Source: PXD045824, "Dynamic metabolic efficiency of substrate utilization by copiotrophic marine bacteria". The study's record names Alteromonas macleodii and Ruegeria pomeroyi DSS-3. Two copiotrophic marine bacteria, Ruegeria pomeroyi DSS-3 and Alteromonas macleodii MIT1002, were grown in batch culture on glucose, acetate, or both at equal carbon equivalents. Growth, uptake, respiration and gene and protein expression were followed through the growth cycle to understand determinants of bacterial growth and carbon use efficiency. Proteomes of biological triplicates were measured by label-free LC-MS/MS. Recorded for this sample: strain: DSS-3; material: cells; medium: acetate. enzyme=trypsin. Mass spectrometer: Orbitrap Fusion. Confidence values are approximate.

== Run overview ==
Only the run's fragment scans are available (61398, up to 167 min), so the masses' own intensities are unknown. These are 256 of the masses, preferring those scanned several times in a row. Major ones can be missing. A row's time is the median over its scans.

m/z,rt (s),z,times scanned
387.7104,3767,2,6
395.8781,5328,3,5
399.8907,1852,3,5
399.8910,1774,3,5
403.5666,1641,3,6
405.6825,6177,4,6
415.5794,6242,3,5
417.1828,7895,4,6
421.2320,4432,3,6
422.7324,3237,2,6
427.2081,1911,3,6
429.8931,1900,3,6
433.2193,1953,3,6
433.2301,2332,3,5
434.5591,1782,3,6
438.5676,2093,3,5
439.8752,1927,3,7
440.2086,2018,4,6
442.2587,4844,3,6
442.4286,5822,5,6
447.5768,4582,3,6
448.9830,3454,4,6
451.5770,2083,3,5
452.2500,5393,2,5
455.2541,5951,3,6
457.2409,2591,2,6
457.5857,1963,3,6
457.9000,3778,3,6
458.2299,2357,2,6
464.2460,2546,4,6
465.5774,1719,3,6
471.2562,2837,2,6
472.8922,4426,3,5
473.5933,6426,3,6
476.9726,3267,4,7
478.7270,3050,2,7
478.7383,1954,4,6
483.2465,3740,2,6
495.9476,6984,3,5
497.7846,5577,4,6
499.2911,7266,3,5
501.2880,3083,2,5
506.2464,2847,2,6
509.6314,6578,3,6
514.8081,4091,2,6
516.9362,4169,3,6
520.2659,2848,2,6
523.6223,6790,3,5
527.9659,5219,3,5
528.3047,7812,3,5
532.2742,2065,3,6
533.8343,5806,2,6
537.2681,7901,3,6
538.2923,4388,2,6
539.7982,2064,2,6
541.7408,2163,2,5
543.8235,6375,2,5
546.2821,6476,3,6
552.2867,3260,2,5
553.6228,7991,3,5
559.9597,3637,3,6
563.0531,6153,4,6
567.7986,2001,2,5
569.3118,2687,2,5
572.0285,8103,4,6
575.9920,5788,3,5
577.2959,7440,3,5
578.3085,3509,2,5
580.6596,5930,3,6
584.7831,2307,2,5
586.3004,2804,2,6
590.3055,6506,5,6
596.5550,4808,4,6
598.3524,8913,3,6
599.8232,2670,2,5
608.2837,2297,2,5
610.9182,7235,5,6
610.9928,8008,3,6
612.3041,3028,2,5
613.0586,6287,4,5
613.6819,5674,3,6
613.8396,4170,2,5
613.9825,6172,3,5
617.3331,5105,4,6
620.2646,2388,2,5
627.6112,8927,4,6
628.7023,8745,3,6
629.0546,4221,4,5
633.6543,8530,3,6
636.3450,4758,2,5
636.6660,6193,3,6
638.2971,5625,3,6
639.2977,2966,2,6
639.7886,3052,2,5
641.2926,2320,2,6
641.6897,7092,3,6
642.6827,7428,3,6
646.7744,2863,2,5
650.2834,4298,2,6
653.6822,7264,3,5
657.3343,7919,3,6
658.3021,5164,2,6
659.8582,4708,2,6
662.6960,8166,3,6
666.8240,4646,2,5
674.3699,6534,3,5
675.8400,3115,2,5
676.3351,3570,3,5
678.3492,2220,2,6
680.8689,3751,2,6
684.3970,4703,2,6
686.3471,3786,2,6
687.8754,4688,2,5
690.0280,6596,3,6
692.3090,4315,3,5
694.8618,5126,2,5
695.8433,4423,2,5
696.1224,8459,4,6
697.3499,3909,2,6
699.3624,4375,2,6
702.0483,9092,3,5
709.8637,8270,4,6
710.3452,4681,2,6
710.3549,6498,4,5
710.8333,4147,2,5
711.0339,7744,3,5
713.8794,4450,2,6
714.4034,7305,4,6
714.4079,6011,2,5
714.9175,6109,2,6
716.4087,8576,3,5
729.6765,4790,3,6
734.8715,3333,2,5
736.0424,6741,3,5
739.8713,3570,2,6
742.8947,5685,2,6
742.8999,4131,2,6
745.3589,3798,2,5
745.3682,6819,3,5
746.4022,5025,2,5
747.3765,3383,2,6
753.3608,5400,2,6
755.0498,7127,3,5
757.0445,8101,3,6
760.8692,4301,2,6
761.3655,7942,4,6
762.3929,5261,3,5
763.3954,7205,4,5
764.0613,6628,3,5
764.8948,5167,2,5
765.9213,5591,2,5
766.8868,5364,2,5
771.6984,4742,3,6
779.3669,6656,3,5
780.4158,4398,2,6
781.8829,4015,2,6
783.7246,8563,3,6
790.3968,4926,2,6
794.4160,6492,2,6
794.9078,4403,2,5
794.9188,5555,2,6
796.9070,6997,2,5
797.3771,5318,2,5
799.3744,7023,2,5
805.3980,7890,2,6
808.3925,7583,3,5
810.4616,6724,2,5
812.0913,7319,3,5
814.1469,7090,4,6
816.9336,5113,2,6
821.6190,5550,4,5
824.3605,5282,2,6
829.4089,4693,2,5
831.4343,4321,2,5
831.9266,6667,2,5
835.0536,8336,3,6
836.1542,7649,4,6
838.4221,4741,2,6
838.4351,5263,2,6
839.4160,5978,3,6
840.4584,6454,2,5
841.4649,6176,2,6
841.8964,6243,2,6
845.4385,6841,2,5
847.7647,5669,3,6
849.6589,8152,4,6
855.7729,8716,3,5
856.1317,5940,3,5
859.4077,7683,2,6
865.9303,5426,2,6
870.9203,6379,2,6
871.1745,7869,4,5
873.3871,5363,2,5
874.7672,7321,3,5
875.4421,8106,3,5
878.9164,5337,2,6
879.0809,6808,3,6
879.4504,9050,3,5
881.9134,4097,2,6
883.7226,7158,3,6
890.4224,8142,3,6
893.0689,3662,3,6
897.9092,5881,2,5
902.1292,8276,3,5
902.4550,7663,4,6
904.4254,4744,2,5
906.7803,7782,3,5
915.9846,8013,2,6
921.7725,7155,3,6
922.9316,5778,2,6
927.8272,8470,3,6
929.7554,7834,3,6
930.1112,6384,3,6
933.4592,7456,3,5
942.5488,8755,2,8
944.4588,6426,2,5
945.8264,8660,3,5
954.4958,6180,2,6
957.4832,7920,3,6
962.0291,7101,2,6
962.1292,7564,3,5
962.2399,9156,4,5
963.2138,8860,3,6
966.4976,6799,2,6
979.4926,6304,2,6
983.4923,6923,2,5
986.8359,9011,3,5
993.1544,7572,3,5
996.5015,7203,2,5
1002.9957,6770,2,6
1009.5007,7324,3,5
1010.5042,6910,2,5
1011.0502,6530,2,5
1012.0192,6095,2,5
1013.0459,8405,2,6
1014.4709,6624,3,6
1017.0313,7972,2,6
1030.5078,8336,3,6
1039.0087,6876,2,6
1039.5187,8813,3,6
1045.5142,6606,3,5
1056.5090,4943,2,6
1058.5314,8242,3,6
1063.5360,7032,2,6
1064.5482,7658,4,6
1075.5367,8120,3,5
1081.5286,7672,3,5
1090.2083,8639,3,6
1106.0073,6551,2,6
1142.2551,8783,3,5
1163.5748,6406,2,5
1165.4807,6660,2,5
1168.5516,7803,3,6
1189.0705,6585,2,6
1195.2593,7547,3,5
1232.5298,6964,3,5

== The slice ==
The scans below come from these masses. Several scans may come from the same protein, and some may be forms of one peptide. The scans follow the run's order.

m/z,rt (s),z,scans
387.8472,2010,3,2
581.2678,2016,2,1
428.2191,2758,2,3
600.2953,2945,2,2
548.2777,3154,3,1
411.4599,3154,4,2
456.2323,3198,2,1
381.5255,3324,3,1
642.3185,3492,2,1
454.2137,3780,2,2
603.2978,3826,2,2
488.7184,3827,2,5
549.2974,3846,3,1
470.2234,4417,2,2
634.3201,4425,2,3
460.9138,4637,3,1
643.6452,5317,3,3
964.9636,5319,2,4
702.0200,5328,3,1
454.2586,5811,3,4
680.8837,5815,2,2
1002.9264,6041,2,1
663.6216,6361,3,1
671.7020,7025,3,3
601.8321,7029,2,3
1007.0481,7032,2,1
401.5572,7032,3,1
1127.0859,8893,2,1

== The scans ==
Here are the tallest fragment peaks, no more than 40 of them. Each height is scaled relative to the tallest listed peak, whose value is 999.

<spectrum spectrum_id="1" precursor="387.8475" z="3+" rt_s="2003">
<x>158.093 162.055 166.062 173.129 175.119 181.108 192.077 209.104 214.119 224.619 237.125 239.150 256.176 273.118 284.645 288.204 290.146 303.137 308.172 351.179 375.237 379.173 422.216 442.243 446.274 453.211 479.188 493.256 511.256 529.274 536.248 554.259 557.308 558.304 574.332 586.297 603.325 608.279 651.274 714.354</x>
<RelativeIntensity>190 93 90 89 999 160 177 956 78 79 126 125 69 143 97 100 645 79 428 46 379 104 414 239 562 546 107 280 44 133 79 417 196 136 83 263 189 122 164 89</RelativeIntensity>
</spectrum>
Peptide: AHVNADTYDR (prob. 99%)
From: Acetyl-coenzyme A synthetase (acs, Q5LSF5)
Peaks accounted for: 175.119 y1, 209.104 b2, 290.146 y2, 453.211 y3, 308.172 b3, 554.259 y4, 422.216 b4, 493.256 b5, 158.093 y1-NH3, 651.274 y5-H2O, 181.108 a2, 273.118 y2-NH3, 608.279 b6, 536.248 y4-H2O, 214.119 internal-VN, 351.179 internal-HVN

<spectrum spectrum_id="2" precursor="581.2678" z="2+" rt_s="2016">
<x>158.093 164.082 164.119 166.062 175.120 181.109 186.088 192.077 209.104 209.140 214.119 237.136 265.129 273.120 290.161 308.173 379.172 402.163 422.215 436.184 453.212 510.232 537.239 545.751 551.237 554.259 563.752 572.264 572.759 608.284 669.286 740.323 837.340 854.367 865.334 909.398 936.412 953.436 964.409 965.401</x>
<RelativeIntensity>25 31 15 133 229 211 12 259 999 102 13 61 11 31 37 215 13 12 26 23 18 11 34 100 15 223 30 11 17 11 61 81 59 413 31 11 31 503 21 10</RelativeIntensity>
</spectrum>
Same neutral mass as scan 1, at another charge and at about the same time. Shared peaks include that scan's b2, b3, b4, b6, y1, y3 and y4.
Peptide: AHVNADTYDR (prob. 99%)
From: Acetyl-coenzyme A synthetase (acs, Q5LSF5)
Peaks accounted for: 209.104 b2, 953.436 y8, 854.367 y7, 175.120 y1, 554.259 y4, 308.173 b3, 181.109 a2, 209.140 internal-HV-CO, 545.751 y9(2+), 740.323 y6, 669.286 y5, 237.136 internal-HV, 837.340 y7-NH3, 290.161 b3-H2O, 273.120 y2-NH3, 936.412 y8-NH3, 422.215 b4, 158.093 y1-NH3, 436.184 y3-NH3, 453.212 y3, 572.759 parent-NH3(2+), 214.119 internal-VN, 402.163 internal-NADT, 186.088 internal-NA, 572.264 parent-H2O(2+), 608.284 b6

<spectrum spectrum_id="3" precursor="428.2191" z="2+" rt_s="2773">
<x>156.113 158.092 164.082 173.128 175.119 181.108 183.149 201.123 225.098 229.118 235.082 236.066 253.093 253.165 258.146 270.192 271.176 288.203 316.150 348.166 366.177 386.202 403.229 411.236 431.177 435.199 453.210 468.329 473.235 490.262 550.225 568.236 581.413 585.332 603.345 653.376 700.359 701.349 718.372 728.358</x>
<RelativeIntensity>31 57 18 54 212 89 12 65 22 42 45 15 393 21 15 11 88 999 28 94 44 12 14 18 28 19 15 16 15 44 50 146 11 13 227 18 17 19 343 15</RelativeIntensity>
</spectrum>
Peptide: HDLSDLR (prob. 99%)
From: Acetyl-coenzyme A synthetase (acs, Q5LSF5)
Peaks accounted for: 288.203 y2, 253.093 b2, 718.372 y6, 603.345 y5, 175.119 y1, 568.236 b5, 348.166 b3-H2O, 271.176 y2-NH3, 201.123 internal-LS, 158.092 y1-NH3, 173.128 internal-LS-CO, 550.225 b5-H2O, 235.082 b2-H2O, 490.262 y4, 366.177 b3, 229.118 internal-DL, 316.150 internal-DLS, 431.177 internal-DLSD, 225.098 a2, 701.349 y6-NH3, 435.199 b4-H2O, 700.359 y6-H2O, 473.235 y4-NH3, 453.210 b4, 403.229 y3, 585.332 y5-H2O, 386.202 y3-NH3, 270.192 y2-H2O

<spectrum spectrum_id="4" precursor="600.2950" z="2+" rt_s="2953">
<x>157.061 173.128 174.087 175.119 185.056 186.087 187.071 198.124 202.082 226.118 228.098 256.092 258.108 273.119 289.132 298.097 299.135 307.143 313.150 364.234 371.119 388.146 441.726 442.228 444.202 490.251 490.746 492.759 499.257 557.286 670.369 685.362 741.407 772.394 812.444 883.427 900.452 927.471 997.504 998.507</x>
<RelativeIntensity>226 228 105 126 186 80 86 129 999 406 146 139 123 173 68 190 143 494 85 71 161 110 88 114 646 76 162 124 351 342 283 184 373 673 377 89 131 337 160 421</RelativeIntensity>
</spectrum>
Peptide: SNADAALLHC[Carbamidomethyl]K (prob. 99%)
From: Acetyl-coenzyme A synthetase (acs, Q5LSF5)
Peaks accounted for: 202.082 b2, 444.202 y3, 307.143 y2, 998.507 y9, 812.444 y7, 741.407 y6, 557.286 y4, 927.471 y8, 670.369 y5, 298.097 internal-HC[Carbamidomethyl], 185.056 b2-NH3, 273.119 b3, 371.119 b4-NH3, 256.092 b3-NH3, 258.108 internal-ADA, 388.146 b4, 174.087 a2, 187.071 internal-AD, 186.087 internal-NA, 364.234 internal-LLH, 289.132 y2-H2O
Probable second peptide in the scan: SIPQSGGGPIER (2+), giving 175.119 y1, 685.362 y7, 772.394 y8, 900.452 y9, 997.504 y10

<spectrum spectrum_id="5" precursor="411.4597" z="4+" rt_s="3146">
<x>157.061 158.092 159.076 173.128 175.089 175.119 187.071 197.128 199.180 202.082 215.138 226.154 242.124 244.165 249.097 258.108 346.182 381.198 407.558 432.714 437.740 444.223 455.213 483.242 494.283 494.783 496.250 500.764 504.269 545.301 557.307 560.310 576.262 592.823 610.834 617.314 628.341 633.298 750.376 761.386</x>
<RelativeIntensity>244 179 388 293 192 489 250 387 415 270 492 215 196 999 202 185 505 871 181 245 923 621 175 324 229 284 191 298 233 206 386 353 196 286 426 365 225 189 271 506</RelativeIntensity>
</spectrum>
Peptide: SNADAALLHC[Carbamidomethyl]KDTVK (prob. 99%)
From: Acetyl-coenzyme A synthetase (acs, Q5LSF5)
Peaks accounted for: 444.223 y7(2+), 557.307 y9(2+), 500.764 y8(2+), 592.823 y10(2+), 750.376 y6, 202.082 b2, 628.341 y11(2+)

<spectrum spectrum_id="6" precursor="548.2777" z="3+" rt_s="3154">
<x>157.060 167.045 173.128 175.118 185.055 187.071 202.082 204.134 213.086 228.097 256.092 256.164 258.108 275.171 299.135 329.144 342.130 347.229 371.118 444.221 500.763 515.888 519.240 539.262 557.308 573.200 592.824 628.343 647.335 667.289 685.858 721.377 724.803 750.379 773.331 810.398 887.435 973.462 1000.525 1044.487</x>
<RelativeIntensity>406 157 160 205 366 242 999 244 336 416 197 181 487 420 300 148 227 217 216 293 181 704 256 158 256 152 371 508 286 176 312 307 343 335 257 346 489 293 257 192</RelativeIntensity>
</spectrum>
Same neutral mass as scan 5, at another charge and at about the same time. Recurring here: scan 5's b2, y6, y7(2+), y8(2+), y9(2+), y10(2+) and y11(2+).
Peptide: SNADAALLHC[Carbamidomethyl]KDTVK (prob. 99%)
From: Acetyl-coenzyme A synthetase (acs, Q5LSF5)
Peaks accounted for: 202.082 b2, 628.343 y11(2+), 887.435 y7, 258.108 internal-ADA, 592.824 y10(2+), 185.055 b2-NH3, 750.379 y6, 685.858 y12(2+), 721.377 y13(2+), 444.221 y7(2+), 1000.525 y8, 557.308 y9(2+), 187.071 internal-AD, 347.229 y3, 371.118 b4-NH3, 256.092 b3-NH3, 500.763 y8(2+), 256.164 internal-AAL, 329.144 internal-ADAA
Probable second peptide in the scan: VPDEC[Carbamidomethyl]AYYKEDAGK (3+), giving 204.134 y2, 275.171 y3, 519.240 y5, 647.335 y6, 810.398 y7, 973.462 y8

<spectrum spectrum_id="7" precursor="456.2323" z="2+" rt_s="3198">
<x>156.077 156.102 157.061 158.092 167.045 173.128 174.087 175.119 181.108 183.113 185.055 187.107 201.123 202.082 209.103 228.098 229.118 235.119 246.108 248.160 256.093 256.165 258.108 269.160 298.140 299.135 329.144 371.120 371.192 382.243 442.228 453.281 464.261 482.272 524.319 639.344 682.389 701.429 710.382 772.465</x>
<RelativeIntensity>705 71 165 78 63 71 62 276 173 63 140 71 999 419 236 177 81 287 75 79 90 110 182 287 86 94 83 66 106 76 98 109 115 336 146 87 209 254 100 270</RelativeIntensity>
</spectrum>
Compared with scan 4, this peptide measures about 288.13 Da lighter. Recurring here: that scan's b2. Moved by the same mass: scan 4's y3 to 156.077 (y1 here), y4 to 269.160 (y2 here), y5 to 382.243 (y3 here), y6 to 453.281 (y4 here), y7 to 524.319 (y5 here).
Peptide: SNADAALLH (prob. 99%)
From: Acetyl-coenzyme A synthetase (acs, Q5LSF5)
Peaks accounted for: 156.077 y1, 202.082 b2, 269.160 y2, 258.108 internal-ADA, 524.319 y5, 185.055 b2-NH3, 256.165 internal-AAL, 453.281 y4, 371.192 internal-DAAL, 710.382 y7, 256.093 b3-NH3, 639.344 y6, 329.144 internal-ADAA, 382.243 y3, 371.120 b4-NH3, 174.087 a2

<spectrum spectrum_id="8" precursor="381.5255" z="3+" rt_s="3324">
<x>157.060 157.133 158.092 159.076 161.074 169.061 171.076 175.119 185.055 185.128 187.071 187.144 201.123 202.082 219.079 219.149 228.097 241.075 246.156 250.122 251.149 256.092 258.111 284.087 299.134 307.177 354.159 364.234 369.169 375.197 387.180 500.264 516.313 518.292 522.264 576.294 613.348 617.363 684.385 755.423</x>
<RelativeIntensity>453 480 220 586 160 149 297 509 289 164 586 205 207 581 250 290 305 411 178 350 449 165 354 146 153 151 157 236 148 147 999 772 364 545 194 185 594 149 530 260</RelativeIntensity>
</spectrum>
Relative to scan 4, the neutral mass is about 57.02 Da lighter. Recurring here: that scan's b2. Shifted by that mass: scan 4's y2 to 250.122, y3 to 387.180, y4 to 500.264, y5 to 613.348, y6 to 684.385.
Peptide: SNADAALLHCK (prob. 99%)
From: Acetyl-coenzyme A synthetase (acs, Q5LSF5)
Peaks accounted for: 387.180 y3, 500.264 y4, 613.348 y5, 202.082 b2, 684.385 y6, 250.122 y2, 185.055 b2-NH3, 755.423 y7, 364.234 internal-LLH, 256.092 b3-NH3, 354.159 internal-LHC, 307.177 y5(2+), 369.169 y3-H2O

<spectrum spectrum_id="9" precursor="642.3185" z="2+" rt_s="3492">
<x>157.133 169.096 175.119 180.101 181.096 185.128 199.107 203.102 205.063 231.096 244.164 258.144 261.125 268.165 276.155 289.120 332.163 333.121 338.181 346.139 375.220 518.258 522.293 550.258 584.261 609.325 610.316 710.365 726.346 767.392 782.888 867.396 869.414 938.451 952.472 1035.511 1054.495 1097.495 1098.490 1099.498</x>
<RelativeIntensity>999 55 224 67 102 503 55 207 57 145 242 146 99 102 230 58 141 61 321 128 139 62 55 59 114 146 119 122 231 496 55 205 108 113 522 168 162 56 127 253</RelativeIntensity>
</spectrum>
Peptide: ALM[Oxidation]GQGTSFVEK (prob. 99%)
From: Acetyl-coenzyme A synthetase (acs, Q5LSF5)
Peaks accounted for: 157.133 a2, 952.472 y9, 185.128 b2, 767.392 y7, 1099.498 y10, 276.155 y2, 1035.511 y10-CH4SO, 609.325 y5, 258.144 y2-H2O, 332.163 b3, 375.220 y3, 710.365 y6, 610.316 parent-CH4SO(2+), 268.165 b3-CH4SO, 261.125 internal-LM[Oxidation], 518.258 y10-CH4SO(2+), 333.121 internal-M[Oxidation]GQ, 550.258 y10(2+), 205.063 internal-M[Oxidation]G, 522.293 y4

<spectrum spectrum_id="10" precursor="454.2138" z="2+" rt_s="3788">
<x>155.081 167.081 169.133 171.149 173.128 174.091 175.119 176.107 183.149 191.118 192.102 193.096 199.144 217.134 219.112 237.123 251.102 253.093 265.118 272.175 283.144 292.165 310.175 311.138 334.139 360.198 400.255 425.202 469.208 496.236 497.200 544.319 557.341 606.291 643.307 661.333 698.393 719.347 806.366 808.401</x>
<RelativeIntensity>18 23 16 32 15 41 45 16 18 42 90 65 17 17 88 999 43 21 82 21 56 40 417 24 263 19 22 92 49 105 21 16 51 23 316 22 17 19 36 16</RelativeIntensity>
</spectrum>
Peptide: TYFADYK (prob. 99%)
From: Acetyl-coenzyme A synthetase (acs, Q5LSF5)
Peaks accounted for: 237.123 a2, 310.175 y2, 643.307 y5, 334.139 internal-FAD, 496.236 y4, 425.202 y3, 219.112 internal-FA, 265.118 b2, 283.144 internal-YF-CO, 191.118 internal-FA-CO, 292.165 y2-H2O, 806.366 y6, 311.138 internal-YF, 497.200 internal-YFAD

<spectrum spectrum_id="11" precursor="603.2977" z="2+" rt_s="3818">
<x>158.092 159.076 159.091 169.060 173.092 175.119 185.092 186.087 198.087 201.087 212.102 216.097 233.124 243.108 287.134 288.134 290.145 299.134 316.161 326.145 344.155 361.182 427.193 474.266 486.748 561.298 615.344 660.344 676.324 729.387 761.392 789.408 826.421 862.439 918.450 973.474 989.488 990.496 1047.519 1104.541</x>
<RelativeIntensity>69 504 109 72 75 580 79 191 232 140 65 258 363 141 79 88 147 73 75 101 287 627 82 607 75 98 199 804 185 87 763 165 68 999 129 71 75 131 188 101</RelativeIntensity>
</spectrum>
Peptide: TGGQTTWIADR (prob. 99%)
From: Acetyl-coenzyme A synthetase (acs, Q5LSF5)
Peaks accounted for: 862.439 y7, 660.344 y5, 761.392 y6, 361.182 y3, 474.266 y4, 175.119 y1, 159.076 b2, 344.155 b4, 216.097 b3, 198.087 b3-H2O, 186.087 internal-GQ, 1047.519 y9, 290.145 y2, 243.108 internal-GGQ, 990.496 y8, 159.091 immonium W, 1104.541 y10, 326.145 b4-H2O, 288.134 internal-TW, 427.193 b5-H2O, 486.748 y8-H2O(2+), 316.161 a4, 973.474 y8-NH3, 158.092 y1-NH3
Probable second peptide in the scan: GSAAELDEVTGR (2+), giving 287.134 b4, 561.298 y5, 676.324 y6, 789.408 y7, 918.450 y8, 989.488 y9

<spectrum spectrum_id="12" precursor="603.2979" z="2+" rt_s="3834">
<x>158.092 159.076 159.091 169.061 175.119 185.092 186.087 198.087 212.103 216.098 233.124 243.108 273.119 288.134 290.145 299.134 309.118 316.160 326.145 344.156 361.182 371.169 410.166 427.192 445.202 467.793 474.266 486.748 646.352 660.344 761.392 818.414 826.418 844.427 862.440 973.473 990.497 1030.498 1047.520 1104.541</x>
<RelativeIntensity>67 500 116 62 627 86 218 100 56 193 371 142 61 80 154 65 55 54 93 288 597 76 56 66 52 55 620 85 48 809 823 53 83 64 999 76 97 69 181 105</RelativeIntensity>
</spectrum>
Same precursor as scan 11 and at about the same time. The peaks in common include scan 11's y3, y4, y5, y6, y7, y8, y9 and y10.
Peptide: TGGQTTWIADR (prob. 99%)
From: Acetyl-coenzyme A synthetase (acs, Q5LSF5)
Peaks accounted for: 862.440 y7, 761.392 y6, 660.344 y5, 175.119 y1, 474.266 y4, 361.182 y3, 159.076 b2, 344.156 b4, 186.087 internal-GQ, 216.098 b3, 1047.520 y9, 290.145 y2, 243.108 internal-GGQ, 159.091 immonium W, 1104.541 y10, 198.087 b3-H2O, 990.497 y8, 326.145 b4-H2O, 486.748 y8-H2O(2+), 288.134 internal-TW, 973.473 y8-NH3, 1030.498 y9-NH3, 158.092 y1-NH3, 427.192 b5-H2O, 844.427 y7-H2O, 273.119 y2-NH3, 316.160 a4, 445.202 b5

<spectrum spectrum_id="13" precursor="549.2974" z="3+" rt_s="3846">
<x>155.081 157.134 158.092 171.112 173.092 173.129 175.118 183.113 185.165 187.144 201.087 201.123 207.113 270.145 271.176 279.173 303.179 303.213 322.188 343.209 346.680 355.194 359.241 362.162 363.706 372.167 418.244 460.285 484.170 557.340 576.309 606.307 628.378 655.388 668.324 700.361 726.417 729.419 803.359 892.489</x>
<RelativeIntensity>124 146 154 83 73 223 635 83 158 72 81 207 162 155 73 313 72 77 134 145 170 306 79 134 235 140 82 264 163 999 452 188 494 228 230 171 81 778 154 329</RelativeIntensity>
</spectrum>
Peptide: HKVNQFYTAPTAIR (prob. 99%)
From: Acetyl-coenzyme A synthetase (acs, Q5LSF5)
Peaks accounted for: 557.340 y5, 729.419 y7, 175.118 y1, 628.378 y6, 892.489 y8, 279.173 y5(2+), 460.285 y4, 270.145 internal-TAP, 158.092 y1-NH3, 155.081 internal-TA-H2O, 359.241 y3, 271.176 y2-NH3, 173.092 internal-TA

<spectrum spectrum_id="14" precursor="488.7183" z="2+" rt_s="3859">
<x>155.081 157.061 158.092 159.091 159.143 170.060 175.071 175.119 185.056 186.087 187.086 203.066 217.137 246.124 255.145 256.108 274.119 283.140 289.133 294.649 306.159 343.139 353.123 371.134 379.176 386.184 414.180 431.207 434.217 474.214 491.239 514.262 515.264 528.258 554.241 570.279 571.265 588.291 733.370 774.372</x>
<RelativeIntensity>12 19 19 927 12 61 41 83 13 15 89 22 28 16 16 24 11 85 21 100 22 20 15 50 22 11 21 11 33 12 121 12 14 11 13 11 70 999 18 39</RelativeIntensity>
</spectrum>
Peptide: DSWPGQMR (prob. 99%)
From: Acetyl-coenzyme A synthetase (acs, Q5LSF5)
Peaks accounted for: 588.291 y5, 159.091 immonium W, 491.239 y4, 294.649 y5(2+), 283.140 internal-PGQ, 175.119 y1, 571.265 y5-NH3, 371.134 b3-H2O, 175.071 a2, 774.372 y6, 434.217 y3, 256.108 internal-SW-H2O, 203.066 b2, 306.159 y2, 379.176 y6-NH3(2+), 414.180 internal-PGQM, 289.133 y2-NH3, 158.092 y1-NH3, 246.124 y4(2+), 186.087 internal-GQ, 185.056 b2-H2O, 474.214 y4-NH3, 155.081 internal-PG, 274.119 internal-SW, 431.207 y7(2+)

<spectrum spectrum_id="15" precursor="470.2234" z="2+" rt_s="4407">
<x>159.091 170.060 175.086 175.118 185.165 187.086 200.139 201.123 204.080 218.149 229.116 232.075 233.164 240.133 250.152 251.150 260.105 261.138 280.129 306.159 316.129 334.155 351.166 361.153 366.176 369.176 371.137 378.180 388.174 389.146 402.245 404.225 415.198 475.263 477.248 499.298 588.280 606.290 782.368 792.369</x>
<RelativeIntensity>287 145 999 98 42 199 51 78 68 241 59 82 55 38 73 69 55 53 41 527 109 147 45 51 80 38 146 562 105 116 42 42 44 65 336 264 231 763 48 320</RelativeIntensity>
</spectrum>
Peptide: FWEVC[Carbamidomethyl]AK (prob. 99%)
From: Acetyl-coenzyme A synthetase (acs, Q5LSF5)
Peaks accounted for: 606.290 y5, 378.180 y3, 306.159 a2, 477.248 y4, 792.369 y6, 159.091 immonium W, 218.149 y2, 588.280 y5-H2O, 334.155 b2, 371.137 internal-EVC[Carbamidomethyl]-H2O, 389.146 internal-EVC[Carbamidomethyl], 316.129 internal-WE, 388.174 y6-NH3(2+), 232.075 internal-C[Carbamidomethyl]A, 201.123 y2-NH3, 204.080 internal-C[Carbamidomethyl]A-CO, 229.116 internal-EV, 260.105 internal-VC[Carbamidomethyl], 361.153 y3-NH3, 200.139 y2-H2O, 415.198 internal-WEV

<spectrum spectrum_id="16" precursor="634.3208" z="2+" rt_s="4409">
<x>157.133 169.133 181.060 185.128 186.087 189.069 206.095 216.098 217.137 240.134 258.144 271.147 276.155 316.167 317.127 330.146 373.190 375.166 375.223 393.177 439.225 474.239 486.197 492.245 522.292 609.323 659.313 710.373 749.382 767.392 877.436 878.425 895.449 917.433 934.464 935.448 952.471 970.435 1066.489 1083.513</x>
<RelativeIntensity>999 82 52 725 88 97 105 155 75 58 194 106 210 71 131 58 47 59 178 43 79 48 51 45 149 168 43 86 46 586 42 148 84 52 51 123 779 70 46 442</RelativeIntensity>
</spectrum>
Compared with scan 9, this peptide measures about 16.00 Da lighter. Recurring here: that scan's b2, y2, y3, y4, y5, y6, y7 and y9. Shifted by that mass: that scan's b3 to 316.167, y10 to 1083.513.
Peptide: ALMGQGTSFVEK (prob. 99%)
From: Acetyl-coenzyme A synthetase (acs, Q5LSF5)
Peaks accounted for: 157.133 a2, 952.471 y9, 185.128 b2, 767.392 y7, 1083.513 y10, 276.155 y2, 258.144 y2-H2O, 375.223 y3, 609.323 y5, 522.292 y4, 878.425 y8-NH3, 317.127 internal-MGQ, 935.448 y9-NH3, 189.069 internal-MG, 186.087 internal-GQ, 710.373 y6, 895.449 y8, 439.225 y8-H2O(2+), 316.167 b3, 934.464 y9-H2O, 373.190 b4, 749.382 y7-H2O, 1066.489 y10-NH3, 393.177 internal-GTSF, 659.313 b7, 877.436 y8-H2O

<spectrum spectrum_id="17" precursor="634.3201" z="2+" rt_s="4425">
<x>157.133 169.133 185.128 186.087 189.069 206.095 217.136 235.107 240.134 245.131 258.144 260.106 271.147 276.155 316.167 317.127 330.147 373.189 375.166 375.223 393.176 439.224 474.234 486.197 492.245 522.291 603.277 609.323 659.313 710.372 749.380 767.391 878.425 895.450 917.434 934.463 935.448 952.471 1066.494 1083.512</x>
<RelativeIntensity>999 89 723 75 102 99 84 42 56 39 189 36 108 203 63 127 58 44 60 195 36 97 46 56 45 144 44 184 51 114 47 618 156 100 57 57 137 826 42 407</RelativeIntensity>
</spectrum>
The same precursor as scan 16 and at about the same time. The peaks in common include that scan's y3, y4, y5, y6, y7, y8, y9 and y10.
Peptide: ALMGQGTSFVEK (prob. 99%)
From: Acetyl-coenzyme A synthetase (acs, Q5LSF5)
Peaks accounted for: 157.133 a2, 952.471 y9, 185.128 b2, 767.391 y7, 1083.512 y10, 276.155 y2, 375.223 y3, 258.144 y2-H2O, 609.323 y5, 878.425 y8-NH3, 522.291 y4, 935.448 y9-NH3, 317.127 internal-MGQ, 710.372 y6, 189.069 internal-MG, 895.450 y8, 439.224 y8-H2O(2+), 217.136 internal-LM-CO, 186.087 internal-GQ, 316.167 b3, 934.463 y9-H2O, 659.313 b7, 749.380 y7-H2O, 373.189 b4, 1066.494 y10-NH3, 235.107 internal-SF, 245.131 internal-LM, 393.176 internal-GTSF

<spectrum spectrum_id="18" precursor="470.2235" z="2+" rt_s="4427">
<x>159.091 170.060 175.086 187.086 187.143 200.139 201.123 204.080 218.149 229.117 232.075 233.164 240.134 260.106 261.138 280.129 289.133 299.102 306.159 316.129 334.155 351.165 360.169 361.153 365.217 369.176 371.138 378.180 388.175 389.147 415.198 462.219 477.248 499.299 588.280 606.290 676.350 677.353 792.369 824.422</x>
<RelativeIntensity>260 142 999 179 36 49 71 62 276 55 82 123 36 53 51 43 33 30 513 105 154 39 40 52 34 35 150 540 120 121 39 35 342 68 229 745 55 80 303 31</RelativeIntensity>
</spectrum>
Same precursor as scan 15 and at about the same time. Shared peaks include scan 15's b2, y2, y3, y4, y5 and y6.
Peptide: FWEVC[Carbamidomethyl]AK (prob. 99%)
From: Acetyl-coenzyme A synthetase (acs, Q5LSF5)
Peaks accounted for: 606.290 y5, 378.180 y3, 306.159 a2, 477.248 y4, 792.369 y6, 218.149 y2, 159.091 immonium W, 588.280 y5-H2O, 334.155 b2, 371.138 internal-EVC[Carbamidomethyl]-H2O, 389.147 internal-EVC[Carbamidomethyl], 388.175 y6-NH3(2+), 316.129 internal-WE, 232.075 internal-C[Carbamidomethyl]A, 201.123 y2-NH3, 204.080 internal-C[Carbamidomethyl]A-CO, 229.117 internal-EV, 260.106 internal-VC[Carbamidomethyl], 361.153 y3-NH3, 200.139 y2-H2O, 360.169 y3-H2O, 415.198 internal-WEV

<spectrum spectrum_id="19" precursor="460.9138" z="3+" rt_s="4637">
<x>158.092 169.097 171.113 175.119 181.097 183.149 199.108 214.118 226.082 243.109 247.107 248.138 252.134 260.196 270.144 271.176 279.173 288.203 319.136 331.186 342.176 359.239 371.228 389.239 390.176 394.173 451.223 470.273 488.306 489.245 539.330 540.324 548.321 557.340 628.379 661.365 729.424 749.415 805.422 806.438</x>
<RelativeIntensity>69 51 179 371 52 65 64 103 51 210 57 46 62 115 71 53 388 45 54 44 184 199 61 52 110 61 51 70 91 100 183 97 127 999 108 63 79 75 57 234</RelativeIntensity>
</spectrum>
Relative to scan 13, the neutral mass is about 265.15 Da lighter. Shared peaks include that scan's y1, y3, y5, y5(2+), y6 and y7.
Peptide: VNQFYTAPTAIR (prob. 99%)
From: Acetyl-coenzyme A synthetase (acs, Q5LSF5)
Peaks accounted for: 557.340 y5, 279.173 y5(2+), 175.119 y1, 243.109 internal-NQ, 359.239 y3, 342.176 b3, 539.330 y5-H2O, 390.176 internal-NQF, 628.379 y6, 214.118 b2, 489.245 b4, 729.424 y7, 270.144 internal-TAP, 158.092 y1-NH3, 199.108 internal-PT, 252.134 internal-TAP-H2O, 271.176 y2-NH3, 181.097 internal-PT-H2O, 169.097 internal-AP, 288.203 y2
Probable second peptide in the scan: IGNFVEIK (2+), giving 171.113 b2, 260.196 y2, 389.239 y3, 488.306 y4, 749.415 y6, 806.438 y7

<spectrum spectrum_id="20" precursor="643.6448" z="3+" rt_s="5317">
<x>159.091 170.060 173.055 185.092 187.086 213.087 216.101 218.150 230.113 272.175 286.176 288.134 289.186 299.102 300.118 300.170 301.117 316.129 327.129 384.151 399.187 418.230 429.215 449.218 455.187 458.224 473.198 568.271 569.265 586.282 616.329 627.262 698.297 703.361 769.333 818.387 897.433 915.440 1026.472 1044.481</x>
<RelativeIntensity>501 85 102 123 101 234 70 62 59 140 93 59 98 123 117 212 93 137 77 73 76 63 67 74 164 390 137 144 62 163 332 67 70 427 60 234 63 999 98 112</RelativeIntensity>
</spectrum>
Peptide: GDQTAIIWEPDSPTEAAK (prob. 99%)
From: Acetyl-coenzyme A synthetase (acs, Q5LSF5)
Peaks accounted for: 915.440 y9, 159.091 immonium W, 703.361 y7, 458.224 y9(2+), 616.329 y6, 818.387 y8, 213.087 internal-PD, 300.170 internal-IW, 455.187 b5-H2O, 586.282 b6, 568.271 b6-H2O, 272.175 internal-IW-CO, 316.129 internal-WE, 473.198 b5, 185.092 internal-SP, 300.118 internal-PDS, 1044.481 y10, 173.055 b2, 289.186 y3, 1026.472 y10-H2O, 301.117 b3, 286.176 internal-TAI, 399.187 internal-PTEA, 449.218 y9-H2O(2+), 384.151 b4-H2O, 429.215 internal-IWE, 627.262 internal-PDSPTE, 897.433 y9-H2O, 418.230 y4, 218.150 y2, 230.113 internal-QT, 288.134 internal-WE-CO

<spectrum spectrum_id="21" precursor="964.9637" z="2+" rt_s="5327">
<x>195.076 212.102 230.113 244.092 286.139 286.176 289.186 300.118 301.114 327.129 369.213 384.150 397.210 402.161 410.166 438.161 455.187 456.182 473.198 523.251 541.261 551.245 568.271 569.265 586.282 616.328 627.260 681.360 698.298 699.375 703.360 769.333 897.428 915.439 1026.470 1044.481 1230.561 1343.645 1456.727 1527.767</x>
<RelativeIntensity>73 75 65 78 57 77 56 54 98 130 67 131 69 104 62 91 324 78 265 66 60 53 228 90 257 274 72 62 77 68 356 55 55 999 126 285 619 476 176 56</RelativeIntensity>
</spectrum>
The same neutral mass as scan 20, at another charge and at about the same time. Shared peaks include scan 20's b3, b5, b6, y3, y6, y7, y9 and y10.
Peptide: GDQTAIIWEPDSPTEAAK (prob. 99%)
From: Acetyl-coenzyme A synthetase (acs, Q5LSF5)
Peaks accounted for: 915.439 y9, 1230.561 y11, 1343.645 y12, 703.360 y7, 455.187 b5-H2O, 1044.481 y10, 616.328 y6, 473.198 b5, 586.282 b6, 568.271 b6-H2O, 1456.727 y13, 384.150 b4-H2O, 1026.470 y10-H2O, 402.161 b4, 301.114 b3, 244.092 internal-DQ, 286.176 internal-TAI, 212.102 internal-QT-H2O, 627.260 internal-PDSPTE, 230.113 internal-QT, 681.360 b7-H2O, 286.139 internal-SPT, 1527.767 y14, 289.186 y3, 897.428 y9-H2O, 300.118 internal-PDS

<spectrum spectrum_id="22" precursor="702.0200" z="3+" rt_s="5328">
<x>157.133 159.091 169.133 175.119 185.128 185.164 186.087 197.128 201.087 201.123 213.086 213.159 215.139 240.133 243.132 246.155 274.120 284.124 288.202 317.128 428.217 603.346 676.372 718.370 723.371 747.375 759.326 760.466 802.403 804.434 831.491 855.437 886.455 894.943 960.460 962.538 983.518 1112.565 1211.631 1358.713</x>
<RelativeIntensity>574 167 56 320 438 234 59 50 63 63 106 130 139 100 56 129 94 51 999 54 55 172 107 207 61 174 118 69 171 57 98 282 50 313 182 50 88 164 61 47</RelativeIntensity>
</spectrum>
Against scan 16, this peptide measures about 836.41 Da heavier. Shared peaks include that scan's b2. Shifted by that mass: scan 16's y2 to 1112.565 (y9 here), y3 to 1211.631 (y10 here), y4 to 1358.713 (y11 here).
Peptide: ALMGQGTSFVEKHDLSDLR (prob. 99%)
From: Acetyl-coenzyme A synthetase (acs, Q5LSF5)
Peaks accounted for: 288.202 y2, 157.133 a2, 185.128 b2, 175.119 y1, 894.943 y16(2+), 855.437 y7, 718.370 y6, 960.460 y17(2+), 603.346 y5, 802.403 y14(2+), 1112.565 y9, 983.518 y8, 201.123 internal-LS, 1211.631 y10, 723.371 y12(2+), 186.087 internal-GQ, 428.217 y7(2+), 317.128 internal-MGQ, 1358.713 y11

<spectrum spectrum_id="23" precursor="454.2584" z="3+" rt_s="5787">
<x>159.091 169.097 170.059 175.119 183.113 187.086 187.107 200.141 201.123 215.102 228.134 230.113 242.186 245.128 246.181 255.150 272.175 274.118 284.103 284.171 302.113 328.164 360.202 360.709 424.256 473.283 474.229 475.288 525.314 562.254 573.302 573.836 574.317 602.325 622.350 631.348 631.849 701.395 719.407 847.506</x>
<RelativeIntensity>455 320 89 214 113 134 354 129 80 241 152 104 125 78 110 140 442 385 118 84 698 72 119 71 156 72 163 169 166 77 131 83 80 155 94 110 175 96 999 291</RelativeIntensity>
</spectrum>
Peptide: VDWIKPFTQVK (prob. 99%)
From: Acetyl-coenzyme A synthetase (acs, Q5LSF5)
Peaks accounted for: 719.407 y6, 302.113 internal-DW, 159.091 immonium W, 274.118 internal-DW-CO, 187.107 a2, 847.506 y7, 215.102 b2, 475.288 y4, 525.314 internal-WIKP, 424.256 y7(2+), 228.134 internal-QV, 573.302 internal-PFTQV, 200.141 internal-QV-CO, 242.186 internal-IK, 360.202 y6(2+), 631.348 y10(2+), 246.181 y2, 230.113 internal-TQ, 701.395 y6-H2O, 622.350 y5, 573.836 y9(2+), 245.128 internal-PF

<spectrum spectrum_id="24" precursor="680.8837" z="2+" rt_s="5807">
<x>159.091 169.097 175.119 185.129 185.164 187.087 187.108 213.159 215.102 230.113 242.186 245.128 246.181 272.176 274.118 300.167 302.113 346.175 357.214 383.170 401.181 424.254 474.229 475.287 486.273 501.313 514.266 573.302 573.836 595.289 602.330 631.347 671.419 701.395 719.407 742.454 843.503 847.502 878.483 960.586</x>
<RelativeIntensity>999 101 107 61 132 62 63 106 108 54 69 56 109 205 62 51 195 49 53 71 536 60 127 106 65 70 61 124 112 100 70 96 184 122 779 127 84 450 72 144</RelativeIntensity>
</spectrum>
The same neutral mass as scan 23, in a different charge state and at about the same time. Shared peaks include that scan's b2, y2, y4, y6, y7, y7(2+), y9(2+) and y10(2+).
Peptide: VDWIKPFTQVK (prob. 99%)
From: Acetyl-coenzyme A synthetase (acs, Q5LSF5)
Peaks accounted for: 159.091 immonium W, 719.407 y6, 401.181 b3, 847.502 y7, 302.113 internal-DW, 960.586 y8, 573.302 internal-PFTQV, 701.395 y6-H2O, 573.836 y9(2+), 246.181 y2, 215.102 b2, 475.287 y4, 631.347 y10(2+), 383.170 b3-H2O, 242.186 internal-IK, 486.273 a4, 187.108 a2, 274.118 internal-DW-CO, 514.266 b4, 424.254 y7(2+), 245.128 internal-PF, 230.113 internal-TQ, 357.214 y3-NH3, 346.175 internal-PFT
Probable second peptide in the scan: VLADLEGANADQTAGINIVR (3+), giving 175.119 y1, 213.159 b2, 501.313 y4, 671.419 y6, 742.454 y7, 843.503 y8

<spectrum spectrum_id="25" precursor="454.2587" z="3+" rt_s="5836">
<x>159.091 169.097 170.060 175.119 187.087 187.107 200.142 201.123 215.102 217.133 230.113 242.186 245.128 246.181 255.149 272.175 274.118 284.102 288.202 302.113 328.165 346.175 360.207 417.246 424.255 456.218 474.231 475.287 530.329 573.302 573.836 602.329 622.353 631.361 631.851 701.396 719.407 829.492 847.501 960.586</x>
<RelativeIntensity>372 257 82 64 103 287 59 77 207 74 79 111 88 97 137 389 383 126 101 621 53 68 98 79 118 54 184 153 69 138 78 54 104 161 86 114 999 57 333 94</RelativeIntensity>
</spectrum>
The same precursor as scan 23. Recurring here: scan 23's y2, y4, y5, y6, y6(2+), y7, y7(2+) and y9(2+).
Peptide: VDWIKPFTQVK (prob. 99%)
From: Acetyl-coenzyme A synthetase (acs, Q5LSF5)
Peaks accounted for: 719.407 y6, 302.113 internal-DW, 274.118 internal-DW-CO, 159.091 immonium W, 847.501 y7, 187.107 a2, 215.102 b2, 474.231 internal-PFTQ, 475.287 y4, 573.302 internal-PFTQV, 424.255 y7(2+), 701.396 y6-H2O, 242.186 internal-IK, 622.353 y5, 360.207 y6(2+), 246.181 y2, 960.586 y8, 245.128 internal-PF, 230.113 internal-TQ, 573.836 y9(2+), 217.133 internal-PF-CO, 346.175 internal-PFT, 829.492 y7-H2O, 328.165 internal-PFT-H2O

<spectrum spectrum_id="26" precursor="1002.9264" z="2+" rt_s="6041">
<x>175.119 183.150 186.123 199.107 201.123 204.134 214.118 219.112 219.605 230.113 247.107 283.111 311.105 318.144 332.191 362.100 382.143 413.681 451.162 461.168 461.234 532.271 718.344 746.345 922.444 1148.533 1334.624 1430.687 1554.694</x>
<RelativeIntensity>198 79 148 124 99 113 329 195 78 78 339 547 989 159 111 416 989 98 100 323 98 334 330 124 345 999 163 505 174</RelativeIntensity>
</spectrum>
Peptide: M[Oxidation]YAASMADPEGFWAEQGK (prob. 99%)
From: Acetyl-coenzyme A synthetase (acs, Q5LSF5)
Peaks accounted for: 1148.533 y10, 311.105 b2, 382.143 b3, 283.111 a2, 922.444 y8, 247.107 b2-CH4SO, 532.271 y5, 718.344 y6, 318.144 b3-CH4SO, 186.123 y2-H2O, 204.134 y2, 332.191 y3, 461.234 y4, 230.113 internal-AAS

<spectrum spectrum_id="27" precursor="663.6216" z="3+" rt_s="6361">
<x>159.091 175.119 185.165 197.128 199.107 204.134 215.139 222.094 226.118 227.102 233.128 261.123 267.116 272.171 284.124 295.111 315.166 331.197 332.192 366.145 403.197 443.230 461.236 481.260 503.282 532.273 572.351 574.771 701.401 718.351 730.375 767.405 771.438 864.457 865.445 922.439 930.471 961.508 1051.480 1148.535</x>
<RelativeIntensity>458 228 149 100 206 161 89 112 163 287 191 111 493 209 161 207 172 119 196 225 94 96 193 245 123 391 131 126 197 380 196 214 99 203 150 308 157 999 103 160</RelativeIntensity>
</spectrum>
Relative to scan 26, the neutral mass is about 16.00 Da lighter. Shared peaks include that scan's y2, y3, y4, y5, y6, y8 and y10. Moved by the same mass: that scan's b2 to 295.111, b3 to 366.145.
Peptide: MYAASMADPEGFWAEQGK (prob. 99%)
From: Acetyl-coenzyme A synthetase (acs, Q5LSF5)
Peaks accounted for: 267.116 a2, 159.091 immonium W, 532.273 y5, 718.351 y6, 922.439 y8, 227.102 internal-PE, 366.145 b3, 295.111 b2, 199.107 internal-PE-CO, 332.192 y3, 461.236 y4, 315.166 y3-NH3, 284.124 internal-ADP, 204.134 y2, 1148.535 y10, 574.771 y10(2+), 1051.480 y9
Probable second peptide in the scan: LPQSAGGVGYVPYENLIGR (3+), giving 175.119 y1, 572.351 y5, 767.405 b9, 864.457 y7, 930.471 b10, 961.508 y8

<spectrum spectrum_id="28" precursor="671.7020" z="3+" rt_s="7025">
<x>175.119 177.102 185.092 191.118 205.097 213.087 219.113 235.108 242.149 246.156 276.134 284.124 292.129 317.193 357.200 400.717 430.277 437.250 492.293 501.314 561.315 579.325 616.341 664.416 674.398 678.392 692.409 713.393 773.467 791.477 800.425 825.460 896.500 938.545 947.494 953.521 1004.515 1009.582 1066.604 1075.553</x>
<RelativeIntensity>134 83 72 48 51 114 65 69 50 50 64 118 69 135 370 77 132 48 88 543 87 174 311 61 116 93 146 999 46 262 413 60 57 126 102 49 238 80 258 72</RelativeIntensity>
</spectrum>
Peptide: IGAIHSIVFAGFSPDALAAR (prob. 99%)
From: Acetyl-coenzyme A synthetase (acs, Q5LSF5)
Peaks accounted for: 713.393 y7, 501.314 y5, 800.425 y8, 357.200 y7(2+), 616.341 y6, 791.477 b8, 1066.604 b11, 1004.515 y10, 579.325 b6, 692.409 b7, 317.193 y3, 175.119 y1, 430.277 y4, 938.545 b9, 284.124 internal-PDA, 674.398 b7-H2O, 213.087 internal-PD, 947.494 y9, 492.293 b5, 561.315 b6-H2O, 177.102 internal-GF-CO, 1009.582 b10, 400.717 y8(2+), 185.092 internal-SP, 1075.553 y11, 292.129 internal-GFS, 235.108 internal-FS, 219.113 internal-FA, 276.134 internal-FAG, 664.416 a7, 205.097 internal-GF, 242.149 b3, 246.156 y2, 191.118 internal-FA-CO, 437.250 internal-HSIV, 773.467 b8-H2O

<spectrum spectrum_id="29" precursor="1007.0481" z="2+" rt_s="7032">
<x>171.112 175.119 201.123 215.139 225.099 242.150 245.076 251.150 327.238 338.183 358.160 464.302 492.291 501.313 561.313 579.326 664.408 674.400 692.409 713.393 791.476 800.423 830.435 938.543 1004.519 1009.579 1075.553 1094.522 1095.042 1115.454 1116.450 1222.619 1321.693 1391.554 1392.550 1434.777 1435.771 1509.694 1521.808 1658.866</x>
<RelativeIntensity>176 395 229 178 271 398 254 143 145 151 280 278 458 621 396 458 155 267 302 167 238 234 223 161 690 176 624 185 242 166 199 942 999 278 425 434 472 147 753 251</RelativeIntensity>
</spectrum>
Same neutral mass as scan 28, in a different charge state and at about the same time. Recurring here: that scan's b9, b10, y1, y5, y7, y8, y10 and y11.
Peptide: IGAIHSIVFAGFSPDALAAR (prob. 99%)
From: Acetyl-coenzyme A synthetase (acs, Q5LSF5)
Peaks accounted for: 1321.693 y13, 1222.619 y12, 1521.808 y15, 1004.519 y10, 1075.553 y11, 501.313 y5, 1435.771 y14 isotope, 579.326 b6, 492.291 b5, 1434.777 y14, 242.150 b3, 561.313 b6-H2O, 175.119 y1, 692.409 b7, 225.099 internal-HS, 674.400 b7-H2O, 1658.866 y16, 791.476 b8, 800.423 y8, 201.123 internal-SI, 1009.579 b10, 171.112 b2, 713.393 y7, 938.543 b9, 338.183 internal-IHS, 251.150 internal-IH

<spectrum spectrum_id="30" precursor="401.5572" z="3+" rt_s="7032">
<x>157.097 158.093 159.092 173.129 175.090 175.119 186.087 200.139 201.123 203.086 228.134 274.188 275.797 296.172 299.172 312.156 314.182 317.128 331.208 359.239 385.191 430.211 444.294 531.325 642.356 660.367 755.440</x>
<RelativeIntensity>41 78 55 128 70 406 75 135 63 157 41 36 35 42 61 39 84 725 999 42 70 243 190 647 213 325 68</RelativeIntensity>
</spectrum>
Peptide: MANILESLGVR (prob. 99%)
From: Acetyl-coenzyme A synthetase (acs, Q5LSF5)
Peaks accounted for: 331.208 y3, 317.128 b3, 531.325 y5, 175.119 y1, 660.367 y6, 430.211 b4, 642.356 y6-H2O, 444.294 y4, 203.086 b2, 200.139 internal-NI-CO, 173.129 internal-SL-CO, 314.182 y3-NH3, 158.093 y1-NH3, 186.087 internal-AN, 175.090 a2, 755.440 y7-H2O, 201.123 internal-SL, 299.172 internal-ANI, 228.134 internal-NI, 157.097 internal-GV, 274.188 y2

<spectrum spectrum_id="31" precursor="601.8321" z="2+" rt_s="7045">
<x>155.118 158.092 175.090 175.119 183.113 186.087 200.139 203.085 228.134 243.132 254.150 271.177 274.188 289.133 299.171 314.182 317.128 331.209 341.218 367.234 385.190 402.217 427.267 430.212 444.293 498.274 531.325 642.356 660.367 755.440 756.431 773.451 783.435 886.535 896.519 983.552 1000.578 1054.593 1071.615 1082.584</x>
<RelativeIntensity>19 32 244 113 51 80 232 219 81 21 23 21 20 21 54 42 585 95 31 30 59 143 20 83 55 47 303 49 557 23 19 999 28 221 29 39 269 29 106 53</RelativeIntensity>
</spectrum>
Same neutral mass as scan 30, in a different charge state and at about the same time. Shared peaks include that scan's b3, b4, y1, y2, y3, y4, y5 and y6.
Peptide: MANILESLGVR (prob. 99%)
From: Acetyl-coenzyme A synthetase (acs, Q5LSF5)
Peaks accounted for: 773.451 y7, 317.128 b3, 660.367 y6, 531.325 y5, 1000.578 y9, 175.090 a2, 200.139 internal-NI-CO, 886.535 y8, 203.085 b2, 402.217 a4, 175.119 y1, 1071.615 y10, 331.209 y3, 430.212 b4, 228.134 internal-NI, 186.087 internal-AN, 444.293 y4, 299.171 internal-ANI, 642.356 y6-H2O, 314.182 y3-NH3, 983.552 y9-NH3, 158.092 y1-NH3, 341.218 internal-NIL, 1054.593 y10-NH3, 755.440 y7-H2O, 289.133 a3, 243.132 internal-LE, 274.188 y2, 427.267 y4-NH3, 756.431 y7-NH3

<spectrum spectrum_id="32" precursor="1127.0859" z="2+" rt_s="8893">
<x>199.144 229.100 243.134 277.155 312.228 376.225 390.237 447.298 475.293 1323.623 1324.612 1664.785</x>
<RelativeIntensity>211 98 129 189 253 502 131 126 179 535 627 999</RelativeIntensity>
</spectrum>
Peptide: VVIYLPMIPEAAYAMLAC[Carbamidomethyl]AR as its M+1 isotope (prob. 90%)
From: Acetyl-coenzyme A synthetase (acs, Q5LSF5)
Peaks accounted for: 1664.785 y15, 1323.623 y12, 376.225 internal-VIY, 312.228 b3, 199.144 b2, 277.155 internal-IY, 475.293 b4, 390.237 internal-IYL, 447.298 a4, 229.100 internal-PM

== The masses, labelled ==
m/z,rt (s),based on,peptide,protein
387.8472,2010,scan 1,AHVNADTYDR,acs
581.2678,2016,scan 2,AHVNADTYDR,acs
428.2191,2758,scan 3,HDLSDLR,acs
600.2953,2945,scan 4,SNADAALLHC[Carbamidomethyl]K,acs
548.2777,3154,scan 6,SNADAALLHC[Carbamidomethyl]KDTVK,acs
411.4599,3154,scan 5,SNADAALLHC[Carbamidomethyl]KDTVK,acs
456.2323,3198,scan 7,SNADAALLH,acs
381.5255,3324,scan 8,SNADAALLHCK,acs
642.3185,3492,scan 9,ALM[Oxidation]GQGTSFVEK,acs
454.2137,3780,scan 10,TYFADYK,acs
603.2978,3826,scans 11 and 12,TGGQTTWIADR,acs
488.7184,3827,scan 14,DSWPGQMR,acs
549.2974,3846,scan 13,HKVNQFYTAPTAIR,acs
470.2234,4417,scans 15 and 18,FWEVC[Carbamidomethyl]AK,acs
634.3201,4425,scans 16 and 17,ALMGQGTSFVEK,acs
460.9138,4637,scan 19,VNQFYTAPTAIR,acs
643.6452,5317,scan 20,GDQTAIIWEPDSPTEAAK,acs
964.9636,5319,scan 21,GDQTAIIWEPDSPTEAAK,acs
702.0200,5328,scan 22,ALMGQGTSFVEKHDLSDLR,acs
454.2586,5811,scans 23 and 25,VDWIKPFTQVK,acs
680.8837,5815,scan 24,VDWIKPFTQVK,acs
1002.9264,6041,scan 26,M[Oxidation]YAASMADPEGFWAEQGK,acs
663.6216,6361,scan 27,MYAASMADPEGFWAEQGK,acs
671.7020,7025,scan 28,IGAIHSIVFAGFSPDALAAR,acs
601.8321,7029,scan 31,MANILESLGVR,acs
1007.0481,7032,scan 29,IGAIHSIVFAGFSPDALAAR,acs
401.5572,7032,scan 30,MANILESLGVR,acs
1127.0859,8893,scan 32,VVIYLPMIPEAAYAMLAC[Carbamidomethyl]AR as its M+1 isotope,acs

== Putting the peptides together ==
- Scans 1, 2, 3, 4, 5, 6, 7, 8, 9, 10, 11, 12, 13, 14, 15, 16, 17, 18, 19, 20, 21, 22, 23, 24, 25, 26, 27, 28, 29, 30, 31 and 32: 19 peptides of Acetyl-coenzyme A synthetase (acs, Q5LSF5). These scans cover residues 22-49, 51-61, 95-112, 126-136, 141-180, 206-220, 227-237, 346-385, 474-481 and 493-499 of its 654 residues.